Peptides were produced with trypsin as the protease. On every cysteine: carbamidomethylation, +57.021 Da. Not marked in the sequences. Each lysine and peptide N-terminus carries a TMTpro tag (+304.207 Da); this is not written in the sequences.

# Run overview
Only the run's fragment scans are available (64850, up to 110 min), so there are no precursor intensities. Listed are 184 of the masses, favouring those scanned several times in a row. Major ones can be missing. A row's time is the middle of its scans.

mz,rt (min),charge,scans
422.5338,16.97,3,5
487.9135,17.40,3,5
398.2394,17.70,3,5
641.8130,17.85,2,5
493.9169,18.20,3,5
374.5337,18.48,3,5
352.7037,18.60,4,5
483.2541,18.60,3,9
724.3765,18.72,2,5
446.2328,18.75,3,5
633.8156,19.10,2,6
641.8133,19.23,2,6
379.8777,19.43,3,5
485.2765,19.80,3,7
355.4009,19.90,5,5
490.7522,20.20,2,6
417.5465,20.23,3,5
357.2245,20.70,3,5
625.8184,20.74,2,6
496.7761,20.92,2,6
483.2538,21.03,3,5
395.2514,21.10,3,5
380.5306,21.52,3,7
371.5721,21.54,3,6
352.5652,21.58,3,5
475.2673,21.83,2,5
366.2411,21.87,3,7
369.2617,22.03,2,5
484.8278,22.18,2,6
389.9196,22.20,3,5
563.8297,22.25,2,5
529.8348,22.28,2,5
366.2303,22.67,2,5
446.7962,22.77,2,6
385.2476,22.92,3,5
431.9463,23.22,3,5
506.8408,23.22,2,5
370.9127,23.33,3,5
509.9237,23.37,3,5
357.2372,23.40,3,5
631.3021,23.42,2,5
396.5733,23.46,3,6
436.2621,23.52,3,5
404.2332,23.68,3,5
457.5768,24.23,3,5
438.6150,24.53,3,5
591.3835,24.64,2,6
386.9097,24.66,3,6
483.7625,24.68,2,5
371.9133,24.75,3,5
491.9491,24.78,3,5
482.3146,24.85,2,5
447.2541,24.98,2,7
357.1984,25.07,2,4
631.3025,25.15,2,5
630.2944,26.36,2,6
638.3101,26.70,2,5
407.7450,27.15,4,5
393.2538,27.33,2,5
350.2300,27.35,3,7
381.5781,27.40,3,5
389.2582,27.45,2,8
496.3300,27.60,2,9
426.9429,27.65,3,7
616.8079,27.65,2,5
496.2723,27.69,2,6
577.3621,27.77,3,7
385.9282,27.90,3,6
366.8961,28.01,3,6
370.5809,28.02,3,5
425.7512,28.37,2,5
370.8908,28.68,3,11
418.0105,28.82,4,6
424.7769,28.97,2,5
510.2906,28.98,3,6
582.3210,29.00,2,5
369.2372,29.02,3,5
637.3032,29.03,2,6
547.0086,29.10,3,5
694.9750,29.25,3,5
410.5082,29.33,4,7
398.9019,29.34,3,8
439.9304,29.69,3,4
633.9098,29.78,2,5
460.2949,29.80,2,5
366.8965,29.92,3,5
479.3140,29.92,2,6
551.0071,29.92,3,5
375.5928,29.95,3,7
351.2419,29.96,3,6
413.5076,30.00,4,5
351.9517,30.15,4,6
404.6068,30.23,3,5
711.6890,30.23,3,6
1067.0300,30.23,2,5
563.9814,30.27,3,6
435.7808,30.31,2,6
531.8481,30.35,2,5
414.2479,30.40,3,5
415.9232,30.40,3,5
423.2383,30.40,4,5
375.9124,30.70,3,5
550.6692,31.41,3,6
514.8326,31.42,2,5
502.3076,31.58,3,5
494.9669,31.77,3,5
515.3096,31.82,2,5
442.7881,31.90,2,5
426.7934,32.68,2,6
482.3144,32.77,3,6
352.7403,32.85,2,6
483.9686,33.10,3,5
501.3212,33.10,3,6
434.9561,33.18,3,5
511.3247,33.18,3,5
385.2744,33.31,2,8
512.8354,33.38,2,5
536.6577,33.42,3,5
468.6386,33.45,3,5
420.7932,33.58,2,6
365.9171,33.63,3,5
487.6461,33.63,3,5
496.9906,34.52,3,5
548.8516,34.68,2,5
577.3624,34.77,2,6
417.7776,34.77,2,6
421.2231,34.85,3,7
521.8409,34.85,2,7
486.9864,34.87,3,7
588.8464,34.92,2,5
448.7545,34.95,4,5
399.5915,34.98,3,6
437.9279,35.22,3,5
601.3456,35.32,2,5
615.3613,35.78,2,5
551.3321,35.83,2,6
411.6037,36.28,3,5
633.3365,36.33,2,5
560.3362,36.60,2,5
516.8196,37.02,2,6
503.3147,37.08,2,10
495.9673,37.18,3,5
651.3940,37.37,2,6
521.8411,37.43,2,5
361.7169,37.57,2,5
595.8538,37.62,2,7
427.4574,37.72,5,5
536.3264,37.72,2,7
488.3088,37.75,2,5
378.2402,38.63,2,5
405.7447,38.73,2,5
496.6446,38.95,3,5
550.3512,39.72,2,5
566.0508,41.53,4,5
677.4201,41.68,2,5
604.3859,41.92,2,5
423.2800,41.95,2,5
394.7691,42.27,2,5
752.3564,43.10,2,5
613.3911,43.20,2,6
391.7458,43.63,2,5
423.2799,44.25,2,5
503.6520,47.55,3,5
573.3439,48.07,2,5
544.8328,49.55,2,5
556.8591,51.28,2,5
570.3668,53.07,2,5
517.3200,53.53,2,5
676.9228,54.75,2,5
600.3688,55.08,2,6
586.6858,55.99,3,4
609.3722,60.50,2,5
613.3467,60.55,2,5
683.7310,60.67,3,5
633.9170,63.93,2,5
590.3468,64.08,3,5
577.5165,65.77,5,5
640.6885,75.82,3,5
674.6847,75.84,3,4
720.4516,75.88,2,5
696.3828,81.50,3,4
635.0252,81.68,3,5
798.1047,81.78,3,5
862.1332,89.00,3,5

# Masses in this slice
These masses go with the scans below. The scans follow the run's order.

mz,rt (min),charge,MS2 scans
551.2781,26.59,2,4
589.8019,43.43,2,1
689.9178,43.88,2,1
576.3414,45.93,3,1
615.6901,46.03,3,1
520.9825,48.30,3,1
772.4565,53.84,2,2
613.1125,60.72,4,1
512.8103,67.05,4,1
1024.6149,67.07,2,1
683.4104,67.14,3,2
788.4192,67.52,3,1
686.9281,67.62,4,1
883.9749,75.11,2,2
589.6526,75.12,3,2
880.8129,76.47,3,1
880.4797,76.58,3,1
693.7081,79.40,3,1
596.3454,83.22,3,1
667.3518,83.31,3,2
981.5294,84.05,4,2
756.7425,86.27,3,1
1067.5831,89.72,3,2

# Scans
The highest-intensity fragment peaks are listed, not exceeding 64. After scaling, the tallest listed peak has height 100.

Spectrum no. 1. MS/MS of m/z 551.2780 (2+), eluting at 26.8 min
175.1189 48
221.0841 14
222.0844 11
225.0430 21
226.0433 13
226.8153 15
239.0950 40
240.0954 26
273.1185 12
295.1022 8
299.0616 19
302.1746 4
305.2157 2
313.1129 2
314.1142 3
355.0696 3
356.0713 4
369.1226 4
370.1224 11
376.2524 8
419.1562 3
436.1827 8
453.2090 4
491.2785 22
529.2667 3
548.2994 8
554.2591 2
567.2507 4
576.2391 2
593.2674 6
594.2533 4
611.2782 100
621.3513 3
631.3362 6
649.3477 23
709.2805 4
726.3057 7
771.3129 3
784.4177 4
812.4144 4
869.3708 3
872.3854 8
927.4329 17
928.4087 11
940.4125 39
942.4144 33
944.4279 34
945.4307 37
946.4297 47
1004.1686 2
Ion assignments: y1+ = 175.12; y3+ = 453.21; y4+ = 554.26; y5+ = 611.28; y6+ = 726.31; b1+ = 376.25; b2+ = 491.28; b3+ = 548.30; b4+ = 649.35; b5+ = 812.41; b6+ = 927.43; y2-NH3+ = 273.12; y3-NH3+ = 436.18; y5-H2O+ = 593.27; y5-NH3+ = 594.25; y6-NH3+ = 709.28; b4-H2O+ = 631.34; a4+ = 621.35; a5+ = 784.42; intact tag = 305.22
Likeliest peptide: ADGTYDR
Estimated confidence: very strong

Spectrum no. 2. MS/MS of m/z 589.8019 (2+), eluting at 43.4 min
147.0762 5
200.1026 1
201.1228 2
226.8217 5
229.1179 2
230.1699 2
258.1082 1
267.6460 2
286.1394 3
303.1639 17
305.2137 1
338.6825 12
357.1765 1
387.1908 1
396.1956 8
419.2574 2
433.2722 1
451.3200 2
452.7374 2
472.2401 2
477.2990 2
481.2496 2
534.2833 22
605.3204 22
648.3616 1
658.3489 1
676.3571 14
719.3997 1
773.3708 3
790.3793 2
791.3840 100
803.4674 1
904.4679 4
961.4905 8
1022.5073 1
Ion assignments: y2+ = 147.08; b1+ = 419.26; b2+ = 534.28; b3+ = 605.32; b4+ = 676.36; b5+ = 791.38; b6+ = 904.47; b7+ = 961.49; y3-H2O+ = 200.10; b4-H2O+ = 658.35; b5-H2O+ = 773.37; a4+ = 648.36; int(DL-CO) = 201.12; int(DL) = 229.12; int(DAA) = 258.11; int(DLG) = 286.14; int(ADLG) = 357.18; intact tag = 305.21
Likeliest peptide: NDAADLGAAG
Estimated confidence: very strong

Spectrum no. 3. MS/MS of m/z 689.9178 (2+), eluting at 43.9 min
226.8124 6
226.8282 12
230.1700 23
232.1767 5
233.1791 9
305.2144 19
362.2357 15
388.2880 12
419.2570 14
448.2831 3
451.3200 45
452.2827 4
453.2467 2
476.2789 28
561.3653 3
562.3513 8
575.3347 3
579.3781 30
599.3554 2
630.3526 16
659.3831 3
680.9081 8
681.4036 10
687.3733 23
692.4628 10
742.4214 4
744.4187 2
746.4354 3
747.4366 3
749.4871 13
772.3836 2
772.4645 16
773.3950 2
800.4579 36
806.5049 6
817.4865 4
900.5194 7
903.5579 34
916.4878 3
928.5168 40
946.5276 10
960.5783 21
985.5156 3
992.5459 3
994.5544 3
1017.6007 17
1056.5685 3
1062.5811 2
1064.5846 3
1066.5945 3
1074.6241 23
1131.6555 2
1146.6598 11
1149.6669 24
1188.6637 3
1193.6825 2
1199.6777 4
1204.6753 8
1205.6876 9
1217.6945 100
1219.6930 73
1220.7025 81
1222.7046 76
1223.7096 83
Ion assignments: y1+ = 451.32; y2+ = 579.38; y3+ = 692.46; y4+ = 749.49; y5+ = 806.50; y6+ = 903.56; y6++ = 452.28; y7+ = 960.58; y8+ = 1017.60; b1+ = 362.24; b2+ = 419.26; b3+ = 476.28; b5+ = 630.35; b6+ = 687.37; b7+ = 800.46; b8+ = 928.52; y2-H2O+ = 561.37; y2-NH3+ = 562.35; a3+ = 448.28; a6+ = 659.38; a7+ = 772.46; a8+ = 900.52; precursor-H2O++ = 680.91; precursor-NH3++ = 681.40; int(PGGLQ) = 453.25; intact tag = 305.21
Likeliest peptide: GGGPGGLQK
Estimated confidence: very strong

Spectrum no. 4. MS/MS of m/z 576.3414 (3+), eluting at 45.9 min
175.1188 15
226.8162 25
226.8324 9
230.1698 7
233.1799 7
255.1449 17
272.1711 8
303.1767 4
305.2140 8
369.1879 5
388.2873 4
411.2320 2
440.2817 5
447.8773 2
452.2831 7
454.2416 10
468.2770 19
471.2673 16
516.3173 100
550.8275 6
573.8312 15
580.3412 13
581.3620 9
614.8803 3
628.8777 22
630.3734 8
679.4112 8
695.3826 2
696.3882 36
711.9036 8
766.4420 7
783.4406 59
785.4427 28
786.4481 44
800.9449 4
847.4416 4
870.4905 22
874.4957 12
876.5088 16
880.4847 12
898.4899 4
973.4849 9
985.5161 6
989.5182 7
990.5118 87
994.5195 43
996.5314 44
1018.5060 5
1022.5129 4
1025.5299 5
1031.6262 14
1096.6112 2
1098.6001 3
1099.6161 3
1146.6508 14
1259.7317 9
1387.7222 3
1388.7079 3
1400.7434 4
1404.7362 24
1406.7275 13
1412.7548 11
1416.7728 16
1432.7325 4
Ion assignments: y1+ = 175.12; y3+ = 303.18; y5+ = 471.27; y6++ = 452.28; y8+ = 1031.63; y8++ = 516.32; y9+ = 1146.65; y9++ = 573.83; y10+ = 1259.73; y10++ = 630.37; b1+ = 468.28; b2+ = 581.36; b3+ = 696.39; b6++ = 628.88; y5-NH3+ = 454.24; a1+ = 440.28; intact tag = 305.21
Likeliest peptide: YLN(+0.98)GAKPAGAR
Estimated confidence: very strong

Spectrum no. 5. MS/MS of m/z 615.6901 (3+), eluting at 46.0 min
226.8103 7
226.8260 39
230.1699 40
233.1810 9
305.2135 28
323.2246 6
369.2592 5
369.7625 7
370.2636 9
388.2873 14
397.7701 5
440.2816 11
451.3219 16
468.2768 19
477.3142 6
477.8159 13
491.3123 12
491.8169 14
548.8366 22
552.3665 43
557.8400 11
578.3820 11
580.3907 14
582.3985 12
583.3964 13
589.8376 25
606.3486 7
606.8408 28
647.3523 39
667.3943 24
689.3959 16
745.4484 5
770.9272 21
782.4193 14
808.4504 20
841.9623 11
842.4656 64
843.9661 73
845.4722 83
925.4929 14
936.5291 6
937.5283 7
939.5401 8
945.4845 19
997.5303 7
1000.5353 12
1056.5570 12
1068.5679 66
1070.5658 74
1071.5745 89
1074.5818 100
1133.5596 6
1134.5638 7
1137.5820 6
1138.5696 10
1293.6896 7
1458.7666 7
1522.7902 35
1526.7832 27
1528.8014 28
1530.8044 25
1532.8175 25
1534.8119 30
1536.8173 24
Ion assignments: y1+ = 451.32; y2+ = 552.37; y3+ = 667.39; y4+ = 782.42; y5+ = 945.48; y6++ = 689.40; b1+ = 468.28; b4++ = 589.84; b5+ = 1293.69; b5++ = 647.35; a1+ = 440.28; intact tag = 305.21
Likeliest peptide: YKYDDTK
Estimated confidence: very strong

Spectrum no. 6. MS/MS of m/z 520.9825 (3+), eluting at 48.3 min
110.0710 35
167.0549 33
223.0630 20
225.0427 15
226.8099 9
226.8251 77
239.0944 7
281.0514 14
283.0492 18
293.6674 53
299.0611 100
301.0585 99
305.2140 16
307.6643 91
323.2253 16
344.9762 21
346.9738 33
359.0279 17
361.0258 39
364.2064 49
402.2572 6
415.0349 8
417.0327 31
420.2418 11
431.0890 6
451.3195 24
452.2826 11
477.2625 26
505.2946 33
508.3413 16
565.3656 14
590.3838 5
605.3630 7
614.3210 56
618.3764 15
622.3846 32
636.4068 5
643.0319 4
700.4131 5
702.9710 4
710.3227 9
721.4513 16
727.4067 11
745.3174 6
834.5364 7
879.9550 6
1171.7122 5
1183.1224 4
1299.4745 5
Ion assignments: y1+ = 451.32; y2+ = 508.34; y3+ = 622.38; y4+ = 721.45; y5+ = 834.54; b1+ = 420.24; b2+ = 477.26; b3+ = 614.32; b3++ = 307.66; b4+ = 727.41; b4++ = 364.21; y3-NH3+ = 605.36; immonium H = 110.07; intact tag = 305.21
Likeliest peptide: DGHLIVNGK
Estimated confidence: very strong

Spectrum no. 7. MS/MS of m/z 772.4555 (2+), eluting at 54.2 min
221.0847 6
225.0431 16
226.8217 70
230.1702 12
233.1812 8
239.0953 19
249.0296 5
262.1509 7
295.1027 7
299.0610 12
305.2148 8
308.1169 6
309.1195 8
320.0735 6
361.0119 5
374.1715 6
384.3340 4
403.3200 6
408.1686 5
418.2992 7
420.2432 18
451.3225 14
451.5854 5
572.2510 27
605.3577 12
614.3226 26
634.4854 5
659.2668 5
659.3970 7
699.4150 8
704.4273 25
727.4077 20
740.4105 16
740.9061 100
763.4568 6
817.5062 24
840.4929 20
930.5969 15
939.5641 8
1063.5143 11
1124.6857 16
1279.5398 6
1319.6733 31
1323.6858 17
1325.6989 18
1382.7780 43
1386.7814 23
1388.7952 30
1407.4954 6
Against scan 6, this peptide measures about 17.03 Da lighter. The peaks in common include that scan's b1+, b3+, b4+ and y1+. Shifted by that mass: that scan's y3+ to 605.36, y4+ to 704.43, y5+ to 817.51.
Ion assignments: y1+ = 451.32; y3+ = 605.36; y4+ = 704.43; y5+ = 817.51; y6+ = 930.60; y8+ = 1124.69; b1+ = 420.24; b3+ = 614.32; b4+ = 727.41; b5+ = 840.49; b6+ = 939.56; a4+ = 699.42; precursor-H2O++ = 763.46; intact tag = 305.21
Likeliest peptide: DGHLIVN(-17.03)GK
Estimated confidence: moderate

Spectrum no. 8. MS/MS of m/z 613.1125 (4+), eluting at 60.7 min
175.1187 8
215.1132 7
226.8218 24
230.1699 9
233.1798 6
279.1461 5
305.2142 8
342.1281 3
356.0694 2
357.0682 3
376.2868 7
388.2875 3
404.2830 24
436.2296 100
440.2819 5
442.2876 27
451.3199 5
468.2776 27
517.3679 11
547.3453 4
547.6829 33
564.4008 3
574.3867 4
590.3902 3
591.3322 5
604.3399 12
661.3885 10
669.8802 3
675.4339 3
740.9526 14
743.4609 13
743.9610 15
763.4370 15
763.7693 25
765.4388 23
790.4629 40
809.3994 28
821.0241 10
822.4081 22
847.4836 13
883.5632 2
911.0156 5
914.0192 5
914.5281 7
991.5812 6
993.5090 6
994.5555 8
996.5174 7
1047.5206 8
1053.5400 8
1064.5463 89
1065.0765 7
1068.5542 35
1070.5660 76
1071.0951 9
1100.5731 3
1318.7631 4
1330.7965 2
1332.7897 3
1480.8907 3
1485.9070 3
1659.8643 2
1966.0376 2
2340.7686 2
Ion assignments: y1+ = 175.12; y4+ = 883.56; y4++ = 442.29; y8++ = 821.02; y8+++ = 547.68; y11++ = 991.58; y11+++ = 661.39; b1+ = 468.28; b4+ = 809.40; b6++ = 669.88; y2-NH3+ = 590.39; a1+ = 440.28; intact tag = 305.21
Likeliest peptide: YPEDPKLDYIKR
Estimated confidence: strong
Likely co-fragmented peptide: VLGTDGFGR (2+), giving y4+ = 436.23; b2+ = 517.37; b3+ = 574.39; b4+ = 675.43; b5+ = 790.46; y8+ = 822.41; b6+ = 847.48; b7+ = 994.56

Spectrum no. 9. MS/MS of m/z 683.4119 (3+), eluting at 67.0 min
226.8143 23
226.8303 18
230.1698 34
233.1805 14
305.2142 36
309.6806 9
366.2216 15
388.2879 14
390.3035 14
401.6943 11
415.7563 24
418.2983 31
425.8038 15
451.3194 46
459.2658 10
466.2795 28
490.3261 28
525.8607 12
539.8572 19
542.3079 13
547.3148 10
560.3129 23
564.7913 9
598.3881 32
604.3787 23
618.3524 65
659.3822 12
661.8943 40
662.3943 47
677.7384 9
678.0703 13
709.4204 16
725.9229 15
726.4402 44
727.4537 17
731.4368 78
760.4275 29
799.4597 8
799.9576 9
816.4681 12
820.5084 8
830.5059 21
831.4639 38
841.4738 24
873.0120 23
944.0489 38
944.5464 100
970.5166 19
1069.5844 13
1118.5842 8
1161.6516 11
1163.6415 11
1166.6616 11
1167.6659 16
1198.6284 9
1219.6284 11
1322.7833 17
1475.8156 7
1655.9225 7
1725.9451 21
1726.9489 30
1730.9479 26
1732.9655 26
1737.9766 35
Ion assignments: y1+ = 451.32; y2+ = 598.39; y3+ = 726.44; y4+ = 841.47; y5+ = 970.52; y6+ = 1069.58; y7+ = 1198.63; b1+ = 418.30; b2++ = 425.80; b3++ = 490.33; b4++ = 539.86; b5++ = 604.38; b6+ = 1322.78; b6++ = 661.89; b7++ = 725.92; b8++ = 799.46; y3-NH3+ = 709.42; a1+ = 390.30; precursor-NH3+++ = 677.74; intact tag = 305.21; b6++ 13C = 662.39; precursor-NH3+++ 13C = 678.07; b8++ 13C = 799.96
Likeliest peptide: LKEVEDQFK
Estimated confidence: very strong

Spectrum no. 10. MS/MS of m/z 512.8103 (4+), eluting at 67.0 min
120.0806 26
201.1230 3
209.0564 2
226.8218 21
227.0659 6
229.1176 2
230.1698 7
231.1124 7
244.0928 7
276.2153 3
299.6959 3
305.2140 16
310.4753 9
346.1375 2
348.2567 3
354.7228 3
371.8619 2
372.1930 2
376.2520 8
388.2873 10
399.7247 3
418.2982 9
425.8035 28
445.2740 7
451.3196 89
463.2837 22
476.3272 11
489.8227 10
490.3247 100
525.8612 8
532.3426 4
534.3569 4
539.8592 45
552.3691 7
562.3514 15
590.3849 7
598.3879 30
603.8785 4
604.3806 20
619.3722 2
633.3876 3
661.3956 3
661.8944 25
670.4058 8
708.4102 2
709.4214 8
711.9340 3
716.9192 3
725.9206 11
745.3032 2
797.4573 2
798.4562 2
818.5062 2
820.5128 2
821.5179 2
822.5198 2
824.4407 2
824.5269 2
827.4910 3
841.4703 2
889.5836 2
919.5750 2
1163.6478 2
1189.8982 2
Same neutral mass as scan 9, at another charge and at about the same time. The peaks in common include that scan's b3++, b4++, b5++, b6++, b7++, y1+, y2+ and y4+.
Ion assignments: y1+ = 451.32; y2+ = 598.39; y2++ = 299.70; y4+ = 841.47; b1+ = 418.30; b2++ = 425.80; b3++ = 490.32; b4++ = 539.86; b5++ = 604.38; b6++ = 661.89; b7++ = 725.92; y3-NH3+ = 709.42; y4-NH3+ = 824.44; b7-H2O++ = 716.92; int(EV-CO) = 201.12; int(EV) = 229.12; int(DQ) = 244.09; int(KE-CO) = 534.36; int(KE) = 562.35; immonium F = 120.08; intact tag = 305.21
Likeliest peptide: LKEVEDQFK
Estimated confidence: strong

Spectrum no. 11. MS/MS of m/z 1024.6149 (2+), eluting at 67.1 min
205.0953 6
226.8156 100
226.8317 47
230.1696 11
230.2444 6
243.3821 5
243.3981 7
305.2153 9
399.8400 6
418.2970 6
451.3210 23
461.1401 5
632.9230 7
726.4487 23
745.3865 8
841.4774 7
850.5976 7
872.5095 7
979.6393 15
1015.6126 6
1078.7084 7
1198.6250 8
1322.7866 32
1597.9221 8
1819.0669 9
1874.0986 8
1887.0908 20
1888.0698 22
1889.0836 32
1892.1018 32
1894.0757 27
The same neutral mass as scan 9, in a different charge state and at about the same time. Shared peaks include scan 9's b1+, b6+, y1+, y3+, y4+ and y7+.
Ion assignments: y1+ = 451.32; y3+ = 726.45; y4+ = 841.48; y7+ = 1198.63; b1+ = 418.30; b2+ = 850.60; b3+ = 979.64; b4+ = 1078.71; b6+ = 1322.79; b8+ = 1597.92; precursor-H2O++ = 1015.61; intact tag = 305.22
Likeliest peptide: LKEVEDQFK
Estimated confidence: very strong

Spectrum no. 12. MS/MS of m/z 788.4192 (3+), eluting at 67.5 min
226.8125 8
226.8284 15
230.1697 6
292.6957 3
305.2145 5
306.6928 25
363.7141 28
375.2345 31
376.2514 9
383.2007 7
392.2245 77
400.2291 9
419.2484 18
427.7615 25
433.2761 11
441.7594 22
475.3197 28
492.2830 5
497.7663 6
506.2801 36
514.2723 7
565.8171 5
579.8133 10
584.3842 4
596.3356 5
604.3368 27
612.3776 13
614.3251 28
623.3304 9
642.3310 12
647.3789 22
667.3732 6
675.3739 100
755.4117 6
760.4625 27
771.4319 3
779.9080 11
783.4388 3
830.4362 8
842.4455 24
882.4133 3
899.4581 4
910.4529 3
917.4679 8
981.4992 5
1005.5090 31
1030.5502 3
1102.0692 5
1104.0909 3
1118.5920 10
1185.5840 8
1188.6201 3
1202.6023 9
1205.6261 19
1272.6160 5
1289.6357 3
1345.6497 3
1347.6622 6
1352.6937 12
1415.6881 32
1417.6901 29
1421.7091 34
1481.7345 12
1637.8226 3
Ion assignments: y3+ = 400.23; y4+ = 514.27; y5+ = 642.33; y6+ = 755.41; y7+ = 842.45; y8+ = 1005.51; y9+ = 1118.59; y10+ = 1205.63; y11+ = 1352.69; y12+ = 1481.73; y14+ = 1637.82; b1+ = 376.25; b2+ = 475.32; b3+ = 612.38; b3++ = 306.69; b4++ = 363.71; b5+ = 783.44; b5++ = 392.22; b6++ = 441.76; b7++ = 506.28; b8++ = 579.81; b9++ = 623.33; y3-NH3+ = 383.20; b7-NH3++ = 497.77; b9-H2O++ = 614.33; a3+ = 584.38; intact tag = 305.21
Likeliest peptide: AVHNGVEFSLYSIQNPQR
Estimated confidence: very strong
Likely co-fragmented peptide: SGFAYSIGDSIR (2+), giving y3+ = 375.23; b3+ = 596.34; b4+ = 667.37; b5+ = 830.44; b6+ = 917.47; y9+ = 981.50; b7+ = 1030.55; y11+ = 1185.58; b9+ = 1202.60; b10+ = 1289.64

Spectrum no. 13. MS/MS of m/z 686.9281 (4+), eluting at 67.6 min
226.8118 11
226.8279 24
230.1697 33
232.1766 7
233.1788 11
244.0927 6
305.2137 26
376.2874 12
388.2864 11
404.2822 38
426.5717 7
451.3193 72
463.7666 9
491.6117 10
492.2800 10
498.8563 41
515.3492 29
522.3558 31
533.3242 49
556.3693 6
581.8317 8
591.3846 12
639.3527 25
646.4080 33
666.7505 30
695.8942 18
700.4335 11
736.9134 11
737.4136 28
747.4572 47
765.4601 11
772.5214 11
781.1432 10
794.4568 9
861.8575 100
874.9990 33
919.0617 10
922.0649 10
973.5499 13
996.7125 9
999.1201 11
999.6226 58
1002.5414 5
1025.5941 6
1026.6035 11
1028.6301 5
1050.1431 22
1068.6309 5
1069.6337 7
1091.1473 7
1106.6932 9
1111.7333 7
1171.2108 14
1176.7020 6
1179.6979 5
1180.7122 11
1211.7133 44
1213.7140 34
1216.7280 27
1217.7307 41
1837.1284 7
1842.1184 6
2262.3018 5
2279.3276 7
Ion assignments: y1+ = 451.32; y3+ = 996.71; y3++ = 498.86; y4+ = 1111.73; y4++ = 556.37; y5++ = 772.52; y5+++ = 515.35; y7+++ = 591.38; y9++ = 999.62; y9+++ = 666.75; y10++ = 1050.14; y10+++ = 700.43; y11++ = 1106.69; y12++ = 1171.21; y12+++ = 781.14; b1+ = 404.28; b2+ = 533.32; b3+ = 646.41; b4+ = 747.46; b6+ = 973.55; b10++ = 875.00; b12+++ = 765.46; b7-H2O+ = 1068.63; a1+ = 376.29; int(PEIDKD) = 1002.54; intact tag = 305.21; b7-H2O+ 13C = 1069.63
Likeliest peptide: VEITPEIDKDIKK
Estimated confidence: very strong

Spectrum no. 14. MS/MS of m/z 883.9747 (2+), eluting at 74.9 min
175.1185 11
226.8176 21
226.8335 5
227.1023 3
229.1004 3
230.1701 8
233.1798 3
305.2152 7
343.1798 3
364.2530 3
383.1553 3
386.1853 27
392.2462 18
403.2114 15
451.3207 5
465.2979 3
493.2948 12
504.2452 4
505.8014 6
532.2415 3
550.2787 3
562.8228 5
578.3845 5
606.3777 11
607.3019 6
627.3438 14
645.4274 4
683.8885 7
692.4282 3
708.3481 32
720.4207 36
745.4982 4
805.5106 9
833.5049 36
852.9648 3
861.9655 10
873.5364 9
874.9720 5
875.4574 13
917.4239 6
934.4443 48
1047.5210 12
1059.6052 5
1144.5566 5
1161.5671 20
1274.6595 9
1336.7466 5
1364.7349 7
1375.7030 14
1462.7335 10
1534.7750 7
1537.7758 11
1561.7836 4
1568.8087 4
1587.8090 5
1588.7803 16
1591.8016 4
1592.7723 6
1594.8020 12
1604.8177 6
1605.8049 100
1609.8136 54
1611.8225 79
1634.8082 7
Ion assignments: y1+ = 175.12; y3+ = 403.21; y4+ = 550.28; y5+ = 607.30; y6+ = 708.35; y8+ = 934.44; y9+ = 1047.52; y10+ = 1161.57; y11+ = 1274.66; y12+ = 1375.70; b1+ = 392.25; b2+ = 493.29; b3+ = 606.38; b4+ = 720.42; b5+ = 833.50; b7+ = 1059.61; b10+ = 1364.73; y3-NH3+ = 386.19; y8-NH3+ = 917.42; a1+ = 364.25; a2+ = 465.30; a3+ = 578.38; a4+ = 692.43; a5+ = 805.51; a10+ = 1336.75; precursor-H2O++ = 874.97; precursor-NH3++ = 875.46; int(PE) = 227.10; int(PM) = 229.10; int(PETGF) = 532.24; intact tag = 305.22
Likeliest peptide: STLNLPETGFPMR
Estimated confidence: very strong

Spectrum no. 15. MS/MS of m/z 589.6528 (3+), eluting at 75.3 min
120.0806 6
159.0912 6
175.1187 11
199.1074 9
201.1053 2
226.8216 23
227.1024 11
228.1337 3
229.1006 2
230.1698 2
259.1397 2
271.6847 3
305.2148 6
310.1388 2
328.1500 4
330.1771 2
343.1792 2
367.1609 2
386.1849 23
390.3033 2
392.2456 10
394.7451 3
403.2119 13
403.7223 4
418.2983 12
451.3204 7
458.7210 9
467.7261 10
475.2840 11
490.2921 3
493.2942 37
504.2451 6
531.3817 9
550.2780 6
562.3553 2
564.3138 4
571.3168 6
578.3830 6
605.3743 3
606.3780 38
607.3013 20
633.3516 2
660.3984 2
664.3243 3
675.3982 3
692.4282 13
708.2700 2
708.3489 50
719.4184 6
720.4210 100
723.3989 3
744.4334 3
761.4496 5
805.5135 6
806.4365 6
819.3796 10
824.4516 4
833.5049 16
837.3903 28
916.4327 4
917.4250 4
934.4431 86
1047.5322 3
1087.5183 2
Same neutral mass as scan 14, at another charge and at about the same time. The peaks in common include scan 14's b5+, y1+, y3+, y4+, y5+, y6+, y8+ and y9+.
Ion assignments: y1+ = 175.12; y3+ = 403.21; y4+ = 550.28; y5+ = 607.30; y6+ = 708.35; y7+ = 837.39; y8+ = 934.44; y8++ = 467.73; y9+ = 1047.53; b1+ = 392.25; b2+ = 493.29; b3+ = 606.38; b4+ = 720.42; b5+ = 833.50; y3-NH3+ = 386.18; y7-H2O+ = 819.38; y8-H2O+ = 916.43; y8-NH3+ = 917.43; y8-H2O++ = 458.72; b2-H2O+ = 475.28; a3+ = 578.38; a4+ = 692.43; a5+ = 805.51; int(PE-CO) = 199.11; int(PM-CO) = 201.11; int(PE) = 227.10; int(LN) = 228.13; int(PM) = 229.10; int(PET-H2O) = 310.14; int(PET) = 328.15; immonium F = 120.08; intact tag = 305.21
Likeliest peptide: STLNLPETGFPMR
Estimated confidence: very strong

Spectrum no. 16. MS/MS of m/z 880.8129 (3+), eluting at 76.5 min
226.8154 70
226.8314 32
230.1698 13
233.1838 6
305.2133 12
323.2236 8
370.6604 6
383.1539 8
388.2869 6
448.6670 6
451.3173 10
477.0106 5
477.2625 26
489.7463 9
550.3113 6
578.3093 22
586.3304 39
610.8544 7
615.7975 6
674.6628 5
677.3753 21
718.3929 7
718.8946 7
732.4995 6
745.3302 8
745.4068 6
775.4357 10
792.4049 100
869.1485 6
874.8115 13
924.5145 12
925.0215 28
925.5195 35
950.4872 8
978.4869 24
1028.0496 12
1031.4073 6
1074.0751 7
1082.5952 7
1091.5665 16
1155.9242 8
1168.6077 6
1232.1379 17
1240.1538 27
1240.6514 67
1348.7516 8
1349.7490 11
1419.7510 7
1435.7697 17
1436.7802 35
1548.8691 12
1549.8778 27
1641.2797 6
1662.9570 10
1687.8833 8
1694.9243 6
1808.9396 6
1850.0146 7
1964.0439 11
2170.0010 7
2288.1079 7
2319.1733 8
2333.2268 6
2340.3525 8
Ion assignments: y5+ = 586.33; y8++ = 610.85; y9+ = 1349.75; y10+ = 1436.78; y10++ = 718.89; y11+ = 1549.88; y11++ = 775.44; y12+ = 1662.96; y13++ = 925.02; y14+ = 1964.04; y16++ = 1082.60; b2+ = 477.26; b3+ = 578.31; b4+ = 677.38; b5+ = 792.40; b6+ = 978.49; b7+ = 1091.57; b13++ = 1028.05; y10-NH3+ = 1419.75; y16-NH3++ = 1074.08; a3+ = 550.31; precursor-H2O+++ = 874.81; intact tag = 305.21; y13++ 13C = 925.52
Likeliest peptide: GDTVDWILSESN(+0.98)KPTVNR
Estimated confidence: strong

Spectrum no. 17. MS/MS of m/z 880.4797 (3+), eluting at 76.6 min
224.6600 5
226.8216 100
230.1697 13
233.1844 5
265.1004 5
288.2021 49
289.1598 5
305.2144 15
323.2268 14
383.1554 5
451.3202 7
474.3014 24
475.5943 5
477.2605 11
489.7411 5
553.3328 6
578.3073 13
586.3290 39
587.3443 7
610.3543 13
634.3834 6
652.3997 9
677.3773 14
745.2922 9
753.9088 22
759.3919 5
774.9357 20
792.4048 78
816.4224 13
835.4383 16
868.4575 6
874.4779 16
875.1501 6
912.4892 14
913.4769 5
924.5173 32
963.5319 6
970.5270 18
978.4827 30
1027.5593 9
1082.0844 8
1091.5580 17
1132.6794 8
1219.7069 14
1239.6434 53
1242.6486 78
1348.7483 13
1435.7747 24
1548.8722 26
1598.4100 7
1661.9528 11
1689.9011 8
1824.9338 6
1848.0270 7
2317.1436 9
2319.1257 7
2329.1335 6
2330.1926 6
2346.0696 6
Against scan 16, the neutral mass is about 1.00 Da lighter. The peaks in common include that scan's b2+, b3+, b4+, b5+, b6+, b7+ and y5+. Moved by the same mass, divided by the ion's charge: scan 16's b13++ to 1027.56, y8++ to 610.35, y9+ to 1348.75, y10+ to 1435.77, y11+ to 1548.87.
Ion assignments: y2+ = 289.16; y5+ = 586.33; y7+ = 1132.68; y8+ = 1219.71; y8++ = 610.35; y9+ = 1348.75; y10+ = 1435.77; y11+ = 1548.87; y11++ = 774.94; y12+ = 1661.95; y13+ = 1848.03; y13++ = 924.52; y16++ = 1082.08; b2+ = 477.26; b3+ = 578.31; b4+ = 677.38; b5+ = 792.40; b6+ = 978.48; b7+ = 1091.56; b13++ = 1027.56; precursor-H2O+++ = 874.48; int(SNK) = 634.38; intact tag = 305.21
Likeliest peptide: GDTVDWILSESNKPTVNR
Estimated confidence: very strong

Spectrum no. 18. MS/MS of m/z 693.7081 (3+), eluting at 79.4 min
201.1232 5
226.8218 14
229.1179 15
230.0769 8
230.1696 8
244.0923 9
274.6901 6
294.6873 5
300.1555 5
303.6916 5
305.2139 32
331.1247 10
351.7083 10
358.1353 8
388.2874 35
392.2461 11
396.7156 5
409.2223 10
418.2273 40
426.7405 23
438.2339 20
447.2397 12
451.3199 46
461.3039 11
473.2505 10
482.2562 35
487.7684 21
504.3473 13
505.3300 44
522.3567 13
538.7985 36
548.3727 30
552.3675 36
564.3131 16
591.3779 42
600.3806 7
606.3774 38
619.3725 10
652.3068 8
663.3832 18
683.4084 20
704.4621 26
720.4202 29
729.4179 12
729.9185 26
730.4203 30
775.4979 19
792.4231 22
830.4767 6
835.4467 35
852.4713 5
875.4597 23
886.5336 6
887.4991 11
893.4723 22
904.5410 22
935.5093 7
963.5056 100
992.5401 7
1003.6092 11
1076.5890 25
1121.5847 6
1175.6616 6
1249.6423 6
Ion assignments: y1+ = 451.32; y2+ = 552.37; y3+ = 683.41; y4+ = 830.48; y5+ = 887.50; b2+ = 564.31; b3+ = 663.38; b4+ = 792.42; b5+ = 893.47; b6+ = 992.54; b7+ = 1121.58; b9+ = 1249.64; b5-H2O+ = 875.46; intact tag = 305.21
Likeliest peptide: VCVETVEAGFMTK
Estimated confidence: very strong

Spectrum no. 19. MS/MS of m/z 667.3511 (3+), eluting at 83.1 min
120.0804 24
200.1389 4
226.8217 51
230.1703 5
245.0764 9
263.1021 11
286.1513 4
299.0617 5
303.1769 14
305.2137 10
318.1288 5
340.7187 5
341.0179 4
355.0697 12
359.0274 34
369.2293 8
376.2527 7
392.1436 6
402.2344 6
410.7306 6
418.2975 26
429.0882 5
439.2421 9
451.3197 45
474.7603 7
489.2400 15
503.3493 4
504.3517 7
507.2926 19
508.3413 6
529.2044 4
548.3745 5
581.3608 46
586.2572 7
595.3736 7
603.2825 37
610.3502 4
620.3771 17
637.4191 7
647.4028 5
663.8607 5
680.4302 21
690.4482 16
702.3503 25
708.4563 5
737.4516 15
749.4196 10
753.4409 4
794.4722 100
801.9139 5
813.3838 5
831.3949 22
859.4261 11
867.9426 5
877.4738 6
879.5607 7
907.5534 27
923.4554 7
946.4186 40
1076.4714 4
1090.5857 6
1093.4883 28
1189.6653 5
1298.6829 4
Ion assignments: y2+ = 303.18; y4+ = 489.24; y5+ = 603.28; y6+ = 702.35; y7+ = 831.39; y8+ = 946.42; y9+ = 1093.49; b1+ = 418.30; b2+ = 581.36; b3+ = 680.43; b4+ = 737.45; b5+ = 794.47; b6+ = 907.55; b9+ = 1298.68; y2-NH3+ = 286.15; y5-NH3+ = 586.26; y7-H2O+ = 813.38; y9-NH3+ = 1076.47; a6+ = 879.56; int(DE) = 245.08; int(FD) = 263.10; int(FDE) = 392.14; immonium F = 120.08; intact tag = 305.21
Likeliest peptide: LYVGGIFDEVNGEQR
Estimated confidence: very strong

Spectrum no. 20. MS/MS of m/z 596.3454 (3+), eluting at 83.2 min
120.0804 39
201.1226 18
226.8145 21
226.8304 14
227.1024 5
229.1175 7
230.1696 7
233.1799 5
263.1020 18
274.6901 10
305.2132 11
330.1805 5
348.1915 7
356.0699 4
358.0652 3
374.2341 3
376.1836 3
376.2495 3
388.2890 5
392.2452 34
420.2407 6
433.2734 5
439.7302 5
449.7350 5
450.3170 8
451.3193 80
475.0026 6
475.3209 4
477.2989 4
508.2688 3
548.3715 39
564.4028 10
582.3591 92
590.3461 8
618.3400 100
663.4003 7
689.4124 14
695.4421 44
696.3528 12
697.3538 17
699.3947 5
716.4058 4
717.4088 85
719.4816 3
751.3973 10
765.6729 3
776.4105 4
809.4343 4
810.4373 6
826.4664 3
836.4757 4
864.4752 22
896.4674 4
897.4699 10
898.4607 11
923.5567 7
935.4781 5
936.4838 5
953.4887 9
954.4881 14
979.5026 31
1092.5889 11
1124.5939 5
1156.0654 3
Ion assignments: y1+ = 451.32; y2+ = 582.36; y3+ = 695.44; y5+ = 923.56; b1+ = 392.25; b3+ = 618.34; b4+ = 717.41; b5+ = 864.48; b6+ = 979.50; b7+ = 1092.59; b4-H2O+ = 699.39; a4+ = 689.41; a5+ = 836.48; precursor-H2O+++ = 590.35; int(EV-CO) = 201.12; int(PE) = 227.10; int(EV) = 229.12; int(FN(+0.98)) = 263.10; int(EVF) = 376.18; immonium F = 120.08; intact tag = 305.21
Likeliest peptide: SPEVFN(+0.98)LIMK
Estimated confidence: very strong

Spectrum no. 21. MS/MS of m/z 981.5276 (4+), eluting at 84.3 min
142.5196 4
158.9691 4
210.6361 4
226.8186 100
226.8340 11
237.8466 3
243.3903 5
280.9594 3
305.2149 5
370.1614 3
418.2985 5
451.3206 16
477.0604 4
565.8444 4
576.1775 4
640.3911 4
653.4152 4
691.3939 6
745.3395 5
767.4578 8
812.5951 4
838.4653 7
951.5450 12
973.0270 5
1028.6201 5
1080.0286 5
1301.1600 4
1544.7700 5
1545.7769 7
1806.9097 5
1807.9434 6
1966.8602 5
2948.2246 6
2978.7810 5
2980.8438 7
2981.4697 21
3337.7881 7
Ion assignments: -
Likeliest peptide: unknown

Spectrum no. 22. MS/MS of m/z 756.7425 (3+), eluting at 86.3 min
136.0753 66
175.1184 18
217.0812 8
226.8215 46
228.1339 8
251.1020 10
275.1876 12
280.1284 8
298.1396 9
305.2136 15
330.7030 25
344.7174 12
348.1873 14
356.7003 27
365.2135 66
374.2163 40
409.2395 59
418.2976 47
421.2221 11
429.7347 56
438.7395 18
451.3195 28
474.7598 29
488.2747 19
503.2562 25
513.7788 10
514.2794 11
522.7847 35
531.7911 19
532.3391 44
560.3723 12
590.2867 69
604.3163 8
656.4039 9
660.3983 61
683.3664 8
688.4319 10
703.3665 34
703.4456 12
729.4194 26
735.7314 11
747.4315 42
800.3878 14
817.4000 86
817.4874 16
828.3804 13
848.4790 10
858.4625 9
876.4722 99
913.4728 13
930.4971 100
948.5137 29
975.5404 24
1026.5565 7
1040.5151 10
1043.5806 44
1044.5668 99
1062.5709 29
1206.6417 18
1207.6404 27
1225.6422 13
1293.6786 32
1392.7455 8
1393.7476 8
Ion assignments: y1+ = 175.12; y3+ = 374.22; y4+ = 503.26; y5+ = 590.29; y6+ = 703.37; y8+ = 930.50; y9+ = 1043.58; y10+ = 1206.64; y11+ = 1293.68; y12+ = 1392.75; b1+ = 418.30; b2+ = 532.34; b3+ = 660.40; b4+ = 747.43; b5+ = 876.47; b6+ = 975.54; b7+ = 1062.57; b8+ = 1225.64; y7-NH3+ = 800.39; y8-NH3+ = 913.47; y9-NH3+ = 1026.56; y9-NH3++ = 513.78; b4-H2O+ = 729.42; b5-H2O+ = 858.46; b7-H2O+ = 1044.57; a5+ = 848.48; int(SE) = 217.08; int(LN) = 228.13; int(SY) = 251.10; immonium Y = 136.08; intact tag = 305.21; y9-NH3++ 13C = 514.28; y10+ 13C = 1207.64; y12+ 13C = 1393.75
Likeliest peptide: LNQSEVSYLLNLSEQAR
Estimated confidence: very strong

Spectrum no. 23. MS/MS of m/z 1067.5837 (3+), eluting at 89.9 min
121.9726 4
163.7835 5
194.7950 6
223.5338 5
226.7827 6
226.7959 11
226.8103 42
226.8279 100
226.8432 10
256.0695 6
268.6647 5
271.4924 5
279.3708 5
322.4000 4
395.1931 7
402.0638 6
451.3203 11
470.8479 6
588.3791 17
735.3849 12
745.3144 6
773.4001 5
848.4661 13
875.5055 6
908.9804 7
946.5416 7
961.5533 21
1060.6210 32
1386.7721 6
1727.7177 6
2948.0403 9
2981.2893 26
Ion assignments: -
Likeliest peptide: none found

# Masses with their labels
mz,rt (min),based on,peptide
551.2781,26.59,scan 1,ADGTYDR
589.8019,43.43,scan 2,NDAADLGAAG
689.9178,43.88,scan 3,GGGPGGLQK
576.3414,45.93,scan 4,YLN(+0.98)GAKPAGAR
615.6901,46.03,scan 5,YKYDDTK
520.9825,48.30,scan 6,DGHLIVNGK
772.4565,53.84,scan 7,DGHLIVN(-17.03)GK (uncertain)
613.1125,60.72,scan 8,YPEDPKLDYIKR
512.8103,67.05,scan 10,LKEVEDQFK
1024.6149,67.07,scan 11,LKEVEDQFK
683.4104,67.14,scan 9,LKEVEDQFK
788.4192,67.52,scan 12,AVHNGVEFSLYSIQNPQR
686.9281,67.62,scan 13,VEITPEIDKDIKK
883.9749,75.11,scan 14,STLNLPETGFPMR
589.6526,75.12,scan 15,STLNLPETGFPMR
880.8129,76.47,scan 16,GDTVDWILSESN(+0.98)KPTVNR
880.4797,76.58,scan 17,GDTVDWILSESNKPTVNR
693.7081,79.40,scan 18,VCVETVEAGFMTK
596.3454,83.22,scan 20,SPEVFN(+0.98)LIMK
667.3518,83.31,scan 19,LYVGGIFDEVNGEQR
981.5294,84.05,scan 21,unlabelled
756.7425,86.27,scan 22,LNQSEVSYLLNLSEQAR
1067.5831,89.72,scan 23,unlabelled